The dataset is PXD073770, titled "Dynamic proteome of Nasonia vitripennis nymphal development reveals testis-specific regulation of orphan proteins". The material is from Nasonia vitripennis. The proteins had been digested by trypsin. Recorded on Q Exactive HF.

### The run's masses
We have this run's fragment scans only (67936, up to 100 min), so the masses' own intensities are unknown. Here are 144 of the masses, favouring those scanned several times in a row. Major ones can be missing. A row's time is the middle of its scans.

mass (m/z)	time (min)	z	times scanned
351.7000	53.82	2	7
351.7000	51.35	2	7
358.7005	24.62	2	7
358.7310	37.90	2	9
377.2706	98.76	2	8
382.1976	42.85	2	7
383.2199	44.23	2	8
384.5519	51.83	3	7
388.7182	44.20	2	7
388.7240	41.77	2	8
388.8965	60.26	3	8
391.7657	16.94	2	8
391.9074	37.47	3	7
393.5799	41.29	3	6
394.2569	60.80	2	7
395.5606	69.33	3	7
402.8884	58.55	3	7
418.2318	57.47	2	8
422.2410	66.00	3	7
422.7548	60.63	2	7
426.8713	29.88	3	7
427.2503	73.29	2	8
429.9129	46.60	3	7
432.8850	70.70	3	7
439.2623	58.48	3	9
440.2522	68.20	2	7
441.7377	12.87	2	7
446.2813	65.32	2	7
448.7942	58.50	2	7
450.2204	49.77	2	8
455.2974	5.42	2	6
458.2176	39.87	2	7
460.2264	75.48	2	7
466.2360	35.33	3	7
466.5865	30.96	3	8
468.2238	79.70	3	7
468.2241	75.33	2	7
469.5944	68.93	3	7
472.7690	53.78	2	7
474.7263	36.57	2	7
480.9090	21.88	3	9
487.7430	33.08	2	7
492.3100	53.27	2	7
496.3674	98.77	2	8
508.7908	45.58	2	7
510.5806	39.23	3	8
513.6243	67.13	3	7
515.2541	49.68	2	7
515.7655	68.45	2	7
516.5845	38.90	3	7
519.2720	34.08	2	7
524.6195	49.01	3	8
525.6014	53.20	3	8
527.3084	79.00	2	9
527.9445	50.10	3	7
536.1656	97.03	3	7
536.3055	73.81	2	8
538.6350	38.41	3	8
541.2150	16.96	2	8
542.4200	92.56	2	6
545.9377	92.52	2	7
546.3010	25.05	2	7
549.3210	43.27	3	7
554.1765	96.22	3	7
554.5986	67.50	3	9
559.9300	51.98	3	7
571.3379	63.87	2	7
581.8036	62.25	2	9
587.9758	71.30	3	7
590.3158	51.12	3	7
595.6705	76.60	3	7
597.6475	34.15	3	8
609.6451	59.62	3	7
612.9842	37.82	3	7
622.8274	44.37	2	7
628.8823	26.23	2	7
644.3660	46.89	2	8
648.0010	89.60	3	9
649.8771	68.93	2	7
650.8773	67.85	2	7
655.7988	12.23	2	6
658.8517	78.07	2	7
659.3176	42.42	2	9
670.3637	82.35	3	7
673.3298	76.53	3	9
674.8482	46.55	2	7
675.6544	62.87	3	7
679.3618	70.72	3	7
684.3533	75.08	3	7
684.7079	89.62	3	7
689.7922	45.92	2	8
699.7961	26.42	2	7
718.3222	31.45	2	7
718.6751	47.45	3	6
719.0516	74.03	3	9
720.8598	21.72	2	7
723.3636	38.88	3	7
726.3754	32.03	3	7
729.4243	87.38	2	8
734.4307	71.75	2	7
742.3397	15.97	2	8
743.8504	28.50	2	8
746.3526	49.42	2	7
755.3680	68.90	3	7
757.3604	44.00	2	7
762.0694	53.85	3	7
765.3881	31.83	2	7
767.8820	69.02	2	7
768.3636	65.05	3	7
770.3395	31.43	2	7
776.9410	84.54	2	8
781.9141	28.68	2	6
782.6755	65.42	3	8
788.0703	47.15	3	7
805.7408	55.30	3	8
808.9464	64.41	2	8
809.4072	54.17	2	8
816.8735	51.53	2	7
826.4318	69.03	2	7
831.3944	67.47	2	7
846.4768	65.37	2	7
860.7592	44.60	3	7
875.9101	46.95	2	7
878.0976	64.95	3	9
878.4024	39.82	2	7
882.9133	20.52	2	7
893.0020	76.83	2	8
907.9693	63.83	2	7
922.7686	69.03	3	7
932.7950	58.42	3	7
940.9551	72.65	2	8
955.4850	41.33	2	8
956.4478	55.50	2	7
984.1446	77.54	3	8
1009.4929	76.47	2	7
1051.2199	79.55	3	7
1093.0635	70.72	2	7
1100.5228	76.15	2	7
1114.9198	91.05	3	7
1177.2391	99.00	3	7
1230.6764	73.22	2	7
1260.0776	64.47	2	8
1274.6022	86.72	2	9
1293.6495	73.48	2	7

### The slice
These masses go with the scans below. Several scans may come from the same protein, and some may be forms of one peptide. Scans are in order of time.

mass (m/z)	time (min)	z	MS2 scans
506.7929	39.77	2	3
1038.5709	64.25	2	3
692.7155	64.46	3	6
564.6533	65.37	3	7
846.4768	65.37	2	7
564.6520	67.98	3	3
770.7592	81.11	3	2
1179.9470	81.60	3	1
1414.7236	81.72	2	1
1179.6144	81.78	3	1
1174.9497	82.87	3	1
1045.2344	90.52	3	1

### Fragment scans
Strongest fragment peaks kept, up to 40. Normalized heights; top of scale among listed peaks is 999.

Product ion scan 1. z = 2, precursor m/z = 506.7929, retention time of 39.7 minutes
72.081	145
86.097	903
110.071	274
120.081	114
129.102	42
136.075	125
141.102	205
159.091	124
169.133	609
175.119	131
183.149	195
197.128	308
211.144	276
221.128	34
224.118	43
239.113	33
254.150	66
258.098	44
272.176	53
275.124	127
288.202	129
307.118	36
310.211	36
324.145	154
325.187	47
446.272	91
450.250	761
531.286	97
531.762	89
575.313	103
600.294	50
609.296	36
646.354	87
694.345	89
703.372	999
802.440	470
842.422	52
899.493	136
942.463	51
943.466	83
Matched peaks: 175.119 is y_1, 446.272 is y_4, 575.313 is y_5, 646.354 is y_6, 703.372 is y_7, 802.440 is y_8, 899.493 is y_9, 450.250 is y_9^2, 211.144 is b_2, 310.211 is b_3, 183.149 is a_2, 169.133 is internal PV-CO, 197.128 is internal PV, 254.150 is internal PVG, 325.187 is internal PVGA, 72.081 is V immonium, 86.097 is L/I immonium
Putative peptide: IPVGAETLGR - 0.99
Protein: ATP synthase subunit beta (A0A7M6UFJ1)

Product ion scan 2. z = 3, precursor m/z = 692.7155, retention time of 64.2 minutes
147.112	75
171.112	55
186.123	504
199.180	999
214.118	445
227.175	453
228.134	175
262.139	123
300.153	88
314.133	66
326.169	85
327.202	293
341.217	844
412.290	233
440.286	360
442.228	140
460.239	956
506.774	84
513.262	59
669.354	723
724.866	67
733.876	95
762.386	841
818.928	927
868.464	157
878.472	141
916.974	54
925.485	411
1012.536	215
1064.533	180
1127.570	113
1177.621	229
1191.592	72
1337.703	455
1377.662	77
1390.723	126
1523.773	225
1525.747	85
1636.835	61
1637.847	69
Matched peaks: 147.112 is y_1, 262.139 is y_2, 460.239 is y_4, 1012.536 is y_9, 506.774 is y_9^2, 1127.570 is y_10, 1337.703 is y_12, 669.354 is y_12^2, 733.876 is y_13^2, 1523.773 is y_14, 762.386 is y_14^2, 1636.835 is y_15, 818.928 is y_15^2, 868.464 is y_16^2, 925.485 is y_17^2, 227.175 is b_2, 341.217 is b_3, 440.286 is b_4, 442.228 is y_4-H2O, 724.866 is y_13-H2O^2, 916.974 is y_17-NH3^2, 199.180 is a_2, 412.290 is a_4, 171.112 is internal IG, 186.123 is internal NV-CO, 214.118 is internal NV, 228.134 is internal IN, 300.153 is internal IGE, 314.133 is internal PTD, 326.169 is internal PID, 327.202 is internal INV, 1637.847 is y_15 M+1
Putative peptide: IINVIGEPIDERGPIPTDK - 0.99
Protein: ATP synthase subunit beta (A0A7M6UFJ1)

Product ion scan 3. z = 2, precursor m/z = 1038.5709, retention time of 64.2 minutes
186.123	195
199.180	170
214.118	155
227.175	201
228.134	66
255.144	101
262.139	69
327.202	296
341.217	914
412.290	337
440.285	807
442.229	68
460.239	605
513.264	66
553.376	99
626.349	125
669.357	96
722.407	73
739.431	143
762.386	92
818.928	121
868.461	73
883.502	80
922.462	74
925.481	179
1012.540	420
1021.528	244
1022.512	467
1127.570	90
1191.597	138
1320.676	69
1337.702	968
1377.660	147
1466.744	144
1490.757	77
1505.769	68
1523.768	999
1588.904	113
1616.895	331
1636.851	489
Same neutral mass as scan 2, at another charge and at about the same time. Shared peaks include scan 2's y_12, y_12^2, y_14, y_14^2, y_15, y_15^2, y_16^2 and y_17^2.
Matched peaks: 262.139 is y_2, 460.239 is y_4, 883.502 is y_8, 1012.540 is y_9, 1127.570 is y_10, 1337.702 is y_12, 669.357 is y_12^2, 1466.744 is y_13, 1523.768 is y_14, 762.386 is y_14^2, 1636.851 is y_15, 818.928 is y_15^2, 868.461 is y_16^2, 925.481 is y_17^2, 227.175 is b_2, 341.217 is b_3, 440.285 is b_4, 739.431 is b_7, 1616.895 is b_15, 442.229 is y_4-H2O, 1320.676 is y_12-NH3, 722.407 is b_7-NH3, 199.180 is a_2, 412.290 is a_4, 1588.904 is a_15, 186.123 is internal NV-CO, 214.118 is internal NV, 228.134 is internal IN, 327.202 is internal INV
Putative peptide: IINVIGEPIDERGPIPTDK - 0.99
Protein: ATP synthase subunit beta (A0A7M6UFJ1)

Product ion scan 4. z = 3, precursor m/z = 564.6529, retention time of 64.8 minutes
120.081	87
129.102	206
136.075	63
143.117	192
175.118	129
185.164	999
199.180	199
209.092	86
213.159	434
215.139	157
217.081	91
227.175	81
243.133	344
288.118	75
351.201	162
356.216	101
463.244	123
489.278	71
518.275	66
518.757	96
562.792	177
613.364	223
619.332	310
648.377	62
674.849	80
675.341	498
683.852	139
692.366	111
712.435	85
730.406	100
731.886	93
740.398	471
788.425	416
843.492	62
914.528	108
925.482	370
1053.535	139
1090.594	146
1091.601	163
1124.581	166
Matched peaks: 175.118 is y_1, 489.278 is y_4, 675.341 is y_6, 788.425 is y_7, 925.482 is y_8, 463.244 is y_8^2, 1053.535 is y_9, 1124.581 is y_10, 562.792 is y_10^2, 619.332 is y_11^2, 683.852 is y_12^2, 740.398 is y_13^2, 213.159 is b_2, 518.757 is y_9-NH3^2, 674.849 is y_12-H2O^2, 731.886 is y_13-NH3^2, 185.164 is a_2, 215.139 is internal LE-CO, 243.133 is internal LE, 356.216 is internal LEI
Putative peptide: LVLEIAQHLGENTVR - 0.99
Protein: ATP synthase subunit beta (A0A7M6UFJ1)

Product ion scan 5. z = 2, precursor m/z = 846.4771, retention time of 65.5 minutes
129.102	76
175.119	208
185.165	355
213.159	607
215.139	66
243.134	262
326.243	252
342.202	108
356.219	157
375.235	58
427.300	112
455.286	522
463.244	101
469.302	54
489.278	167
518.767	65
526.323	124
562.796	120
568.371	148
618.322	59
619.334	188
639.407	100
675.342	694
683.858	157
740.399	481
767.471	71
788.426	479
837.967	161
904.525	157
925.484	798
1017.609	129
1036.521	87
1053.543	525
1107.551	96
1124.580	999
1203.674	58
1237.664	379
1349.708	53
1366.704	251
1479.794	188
Same neutral mass as scan 4, at another charge. The peaks in common include scan 4's y_8, y_8^2, y_9, y_10, y_10^2, y_11^2, y_12^2 and y_13^2.
Matched peaks: 175.119 is y_1, 375.235 is y_3, 489.278 is y_4, 618.322 is y_5, 675.342 is y_6, 788.426 is y_7, 925.484 is y_8, 463.244 is y_8^2, 1053.543 is y_9, 1124.580 is y_10, 562.796 is y_10^2, 1237.664 is y_11, 619.334 is y_11^2, 1366.704 is y_12, 683.858 is y_12^2, 1479.794 is y_13, 740.399 is y_13^2, 213.159 is b_2, 326.243 is b_3, 455.286 is b_4, 568.371 is b_5, 639.407 is b_6, 767.471 is b_7, 904.525 is b_8, 1017.609 is b_9, 1203.674 is b_11, 1036.521 is y_9-NH3, 518.767 is y_9-NH3^2, 1107.551 is y_10-NH3, 185.165 is a_2, 837.967 is precursor-NH3^2, 215.139 is internal LE-CO, 243.134 is internal LE, 342.202 is internal VLE, 356.219 is internal LEI
Putative peptide: LVLEIAQHLGENTVR - 0.99
Protein: ATP synthase subunit beta (A0A7M6UFJ1)

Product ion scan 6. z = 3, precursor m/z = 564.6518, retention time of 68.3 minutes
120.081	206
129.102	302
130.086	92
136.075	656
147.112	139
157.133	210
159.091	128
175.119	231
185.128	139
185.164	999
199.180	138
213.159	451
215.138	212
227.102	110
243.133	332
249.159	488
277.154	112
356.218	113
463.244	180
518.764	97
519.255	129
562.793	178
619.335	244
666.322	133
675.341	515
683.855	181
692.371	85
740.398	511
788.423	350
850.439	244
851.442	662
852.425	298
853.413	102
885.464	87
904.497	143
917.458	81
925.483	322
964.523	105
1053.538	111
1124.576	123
Same precursor as scan 4, but 3 min later. The peaks in common include scan 4's y_8, y_8^2, y_9, y_10, y_10^2, y_11^2, y_12^2 and y_13^2.
Matched peaks: 175.119 is y_1, 675.341 is y_6, 788.423 is y_7, 925.483 is y_8, 463.244 is y_8^2, 1053.538 is y_9, 1124.576 is y_10, 562.793 is y_10^2, 619.335 is y_11^2, 683.855 is y_12^2, 740.398 is y_13^2, 213.159 is b_2, 518.764 is y_9-NH3^2, 185.164 is a_2, 157.133 is internal IA-CO, 185.128 is internal IA, 215.138 is internal LE-CO, 243.133 is internal LE, 356.218 is internal LEI
Putative peptide: LVLEIAQHLGENTVR - 0.99
Protein: ATP synthase subunit beta (A0A7M6UFJ1)

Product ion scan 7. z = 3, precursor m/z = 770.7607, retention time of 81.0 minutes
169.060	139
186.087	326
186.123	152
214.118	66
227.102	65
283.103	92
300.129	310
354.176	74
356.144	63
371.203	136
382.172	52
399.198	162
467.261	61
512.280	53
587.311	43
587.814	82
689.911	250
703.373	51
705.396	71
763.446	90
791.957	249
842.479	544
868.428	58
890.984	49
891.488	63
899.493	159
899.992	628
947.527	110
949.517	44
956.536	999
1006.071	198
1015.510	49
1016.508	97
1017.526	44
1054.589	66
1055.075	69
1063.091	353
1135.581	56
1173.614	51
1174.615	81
Matched peaks: 703.373 is y_7, 899.493 is y_9, 689.911 is y_13^2, 763.446 is y_14^2, 791.957 is y_15^2, 842.479 is y_16^2, 899.992 is y_17^2, 956.536 is y_18^2, 1006.071 is y_19^2, 1063.091 is y_20^2, 186.087 is b_2, 300.129 is b_3, 399.198 is b_4, 512.280 is b_5, 890.984 is y_17-H2O^2, 891.488 is y_17-NH3^2, 947.527 is y_18-H2O^2, 169.060 is b_2-NH3, 283.103 is b_3-NH3, 382.172 is b_4-NH3, 371.203 is a_4, 186.123 is internal NV-CO, 214.118 is internal NV
Putative peptide: GQNVLDTGFPIRIPVGAETLGR - 0.90
Protein: ATP synthase subunit beta (A0A7M6UFJ1)

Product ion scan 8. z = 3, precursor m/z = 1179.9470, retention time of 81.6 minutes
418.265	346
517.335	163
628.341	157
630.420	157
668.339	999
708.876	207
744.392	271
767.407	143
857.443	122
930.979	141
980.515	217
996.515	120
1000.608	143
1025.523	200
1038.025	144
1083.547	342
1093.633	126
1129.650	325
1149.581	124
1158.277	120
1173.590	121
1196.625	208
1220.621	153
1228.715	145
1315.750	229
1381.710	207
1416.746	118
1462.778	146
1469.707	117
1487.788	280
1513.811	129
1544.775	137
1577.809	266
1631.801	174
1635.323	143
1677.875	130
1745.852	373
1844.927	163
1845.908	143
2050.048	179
Matched peaks: 418.265 is y_4, 517.335 is y_5, 630.420 is y_6, 1000.608 is y_9, 1129.650 is y_10, 1228.715 is y_11, 1315.750 is y_12, 1462.778 is y_13, 1577.809 is y_14, 2050.048 is y_18, 1025.523 is y_18^2, 1635.323 is y_30^2, 1093.633 is b_11, 1416.746 is b_14, 708.876 is b_14^2, 1487.788 is b_15, 744.392 is b_15^2, 857.443 is b_17^2, 930.979 is b_18^2, 980.515 is b_19^2, 1038.025 is b_20^2, 1513.811 is y_14-CH4SO, 1158.277 is precursor-CH4SO^3, 1173.590 is precursor-H2O^3
Putative peptide: GPIPTDKLASIHADAPEFVDM[Oxidation]SVEQEILVTGIK selected as M+1 - 0.90
Protein: ATP synthase subunit beta (A0A7M6UFJ1)

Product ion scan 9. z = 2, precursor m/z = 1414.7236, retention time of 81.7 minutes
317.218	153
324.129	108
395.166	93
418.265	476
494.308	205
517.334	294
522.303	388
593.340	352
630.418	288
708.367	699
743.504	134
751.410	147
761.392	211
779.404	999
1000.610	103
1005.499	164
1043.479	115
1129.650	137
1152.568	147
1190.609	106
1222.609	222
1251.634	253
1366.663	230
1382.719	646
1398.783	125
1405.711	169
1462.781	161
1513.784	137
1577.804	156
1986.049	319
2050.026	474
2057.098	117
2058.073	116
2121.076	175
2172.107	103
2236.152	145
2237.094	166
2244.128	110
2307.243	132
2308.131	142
Matched peaks: 317.218 is y_3, 418.265 is y_4, 517.334 is y_5, 630.418 is y_6, 743.504 is y_7, 1000.610 is y_9, 1129.650 is y_10, 1462.781 is y_13, 1577.804 is y_14, 2050.026 is y_18, 2121.076 is y_19, 1222.609 is y_22^2, 522.303 is b_5, 593.340 is b_6, 708.367 is b_7, 779.404 is b_8, 1005.499 is b_10, 1152.568 is b_11, 1251.634 is b_12, 1366.663 is b_13, 1043.479 is b_19^2, 1398.783 is y_13-CH4SO, 1986.049 is y_18-CH4SO, 2172.107 is y_20-CH4SO, 1190.609 is y_22-CH4SO^2, 761.392 is b_8-H2O, 494.308 is a_5, 751.410 is a_8, 1382.719 is precursor-CH4SO^2, 1405.711 is precursor-H2O^2, 324.129 is internal HAD, 395.166 is internal HADA
Putative peptide: LASIHADAPEFVDM[Oxidation]SVEQEILVTGIK - 0.99
Protein: ATP synthase subunit beta (A0A7M6UFJ1)

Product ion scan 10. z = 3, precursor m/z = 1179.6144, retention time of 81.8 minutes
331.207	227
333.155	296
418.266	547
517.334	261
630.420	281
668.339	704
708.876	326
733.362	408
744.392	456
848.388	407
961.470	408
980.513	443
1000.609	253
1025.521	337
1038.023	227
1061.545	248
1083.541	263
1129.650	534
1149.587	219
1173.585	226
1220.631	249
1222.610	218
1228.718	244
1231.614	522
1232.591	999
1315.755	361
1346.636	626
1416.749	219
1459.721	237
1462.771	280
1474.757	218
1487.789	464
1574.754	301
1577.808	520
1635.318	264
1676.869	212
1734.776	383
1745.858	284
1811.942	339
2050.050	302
Compared with scan 9, the neutral mass is about 708.39 Da heavier. Shared peaks include that scan's y_5, y_6, y_9, y_10, y_13, y_14, y_18 and y_22^2. Moved by the same mass: that scan's b_7 to 1416.749 (b_14 here), b_8 to 1487.789 (b_15 here).
Matched peaks: 418.266 is y_4, 517.334 is y_5, 630.420 is y_6, 1000.609 is y_9, 1129.650 is y_10, 1228.718 is y_11, 1315.755 is y_12, 1462.771 is y_13, 1577.808 is y_14, 1676.869 is y_15, 2050.050 is y_18, 1025.521 is y_18^2, 1222.610 is y_22^2, 1635.318 is y_30^2, 1416.749 is b_14, 708.876 is b_14^2, 1487.789 is b_15, 744.392 is b_15^2, 980.513 is b_19^2, 1038.023 is b_20^2, 1173.585 is precursor-H2O^3
Putative peptide: GPIPTDKLASIHADAPEFVDM[Oxidation]SVEQEILVTGIK - 0.90
Protein: ATP synthase subunit beta (A0A7M6UFJ1)

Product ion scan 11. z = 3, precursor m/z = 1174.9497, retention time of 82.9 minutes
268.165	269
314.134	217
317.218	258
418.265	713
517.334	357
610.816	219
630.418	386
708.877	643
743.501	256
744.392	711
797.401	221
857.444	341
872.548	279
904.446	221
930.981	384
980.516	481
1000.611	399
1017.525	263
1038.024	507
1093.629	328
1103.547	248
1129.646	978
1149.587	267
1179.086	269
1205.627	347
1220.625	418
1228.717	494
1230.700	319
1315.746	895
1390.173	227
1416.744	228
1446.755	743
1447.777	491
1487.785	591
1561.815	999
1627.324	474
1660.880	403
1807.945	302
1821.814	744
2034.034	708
Matched peaks: 317.218 is y_3, 418.265 is y_4, 517.334 is y_5, 630.418 is y_6, 743.501 is y_7, 872.548 is y_8, 1000.611 is y_9, 1129.646 is y_10, 1228.717 is y_11, 1315.746 is y_12, 1561.815 is y_14, 1660.880 is y_15, 1807.945 is y_16, 2034.034 is y_18, 1017.525 is y_18^2, 1627.324 is y_30^2, 268.165 is b_3, 1093.629 is b_11, 1416.744 is b_14, 708.877 is b_14^2, 1487.785 is b_15, 744.392 is b_15^2, 857.444 is b_17^2, 930.981 is b_18^2, 980.516 is b_19^2, 1038.024 is b_20^2, 1103.547 is b_21^2, 314.134 is internal PTD
Putative peptide: GPIPTDKLASIHADAPEFVDMSVEQEILVTGIK selected as M+2 - 0.99
Protein: ATP synthase subunit beta (A0A7M6UFJ1)

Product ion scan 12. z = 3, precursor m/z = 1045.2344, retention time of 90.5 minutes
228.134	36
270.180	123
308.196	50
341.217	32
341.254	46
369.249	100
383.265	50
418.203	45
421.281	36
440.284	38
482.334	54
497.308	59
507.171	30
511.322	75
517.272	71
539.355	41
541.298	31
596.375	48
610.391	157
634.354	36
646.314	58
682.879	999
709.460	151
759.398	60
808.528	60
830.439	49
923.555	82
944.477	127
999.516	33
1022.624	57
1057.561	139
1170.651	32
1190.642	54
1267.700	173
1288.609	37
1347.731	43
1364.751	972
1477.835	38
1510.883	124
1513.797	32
Matched peaks: 418.203 is y_3, 517.272 is y_4, 646.314 is y_5, 759.398 is y_6, 830.439 is y_7, 944.477 is y_8, 1057.561 is y_9, 1170.651 is y_10, 1267.700 is y_11, 634.354 is y_11^2, 1364.751 is y_12, 682.879 is y_12^2, 1477.835 is y_13, 270.180 is b_3, 369.249 is b_4, 482.334 is b_5, 539.355 is b_6, 610.391 is b_7, 709.460 is b_8, 808.528 is b_9, 923.555 is b_10, 1022.624 is b_11, 1347.731 is y_12-NH3, 341.254 is a_4, 228.134 is internal VQ, 308.196 is internal LPP, 341.217 is internal ILN, 383.265 is internal VAVI, 421.281 is internal LPPI, 507.171 is internal FDDE
Putative peptide: VVAVIGAVVDVQFDDELPPILNALEVQDR - 0.99
Protein: ATP synthase subunit beta (A0A7M6UFJ1)

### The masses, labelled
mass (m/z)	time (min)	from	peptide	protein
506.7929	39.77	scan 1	IPVGAETLGR	ATP synthase subunit beta (A0A7M6UFJ1)
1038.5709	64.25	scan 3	IINVIGEPIDERGPIPTDK	ATP synthase subunit beta (A0A7M6UFJ1)
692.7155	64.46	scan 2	IINVIGEPIDERGPIPTDK	ATP synthase subunit beta (A0A7M6UFJ1)
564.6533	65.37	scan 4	LVLEIAQHLGENTVR	ATP synthase subunit beta (A0A7M6UFJ1)
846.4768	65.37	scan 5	LVLEIAQHLGENTVR	ATP synthase subunit beta (A0A7M6UFJ1)
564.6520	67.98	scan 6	LVLEIAQHLGENTVR	ATP synthase subunit beta (A0A7M6UFJ1)
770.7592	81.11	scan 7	GQNVLDTGFPIRIPVGAETLGR	ATP synthase subunit beta (A0A7M6UFJ1)
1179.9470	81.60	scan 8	GPIPTDKLASIHADAPEFVDM[Oxidation]SVEQEILVTGIK selected as M+1	ATP synthase subunit beta (A0A7M6UFJ1)
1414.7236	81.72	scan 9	LASIHADAPEFVDM[Oxidation]SVEQEILVTGIK	ATP synthase subunit beta (A0A7M6UFJ1)
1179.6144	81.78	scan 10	GPIPTDKLASIHADAPEFVDM[Oxidation]SVEQEILVTGIK	ATP synthase subunit beta (A0A7M6UFJ1)
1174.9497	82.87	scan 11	GPIPTDKLASIHADAPEFVDMSVEQEILVTGIK selected as M+2	ATP synthase subunit beta (A0A7M6UFJ1)
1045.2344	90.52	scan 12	VVAVIGAVVDVQFDDELPPILNALEVQDR	ATP synthase subunit beta (A0A7M6UFJ1)

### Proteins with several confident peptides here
- Scans 1, 2, 3, 4, 5, 6, 7, 8, 9, 10, 11 and 12: 7 peptides of ATP synthase subunit beta (A0A7M6UFJ1). These scans cover residues 54-82, 86-100 and 113-179 of its 517 residues.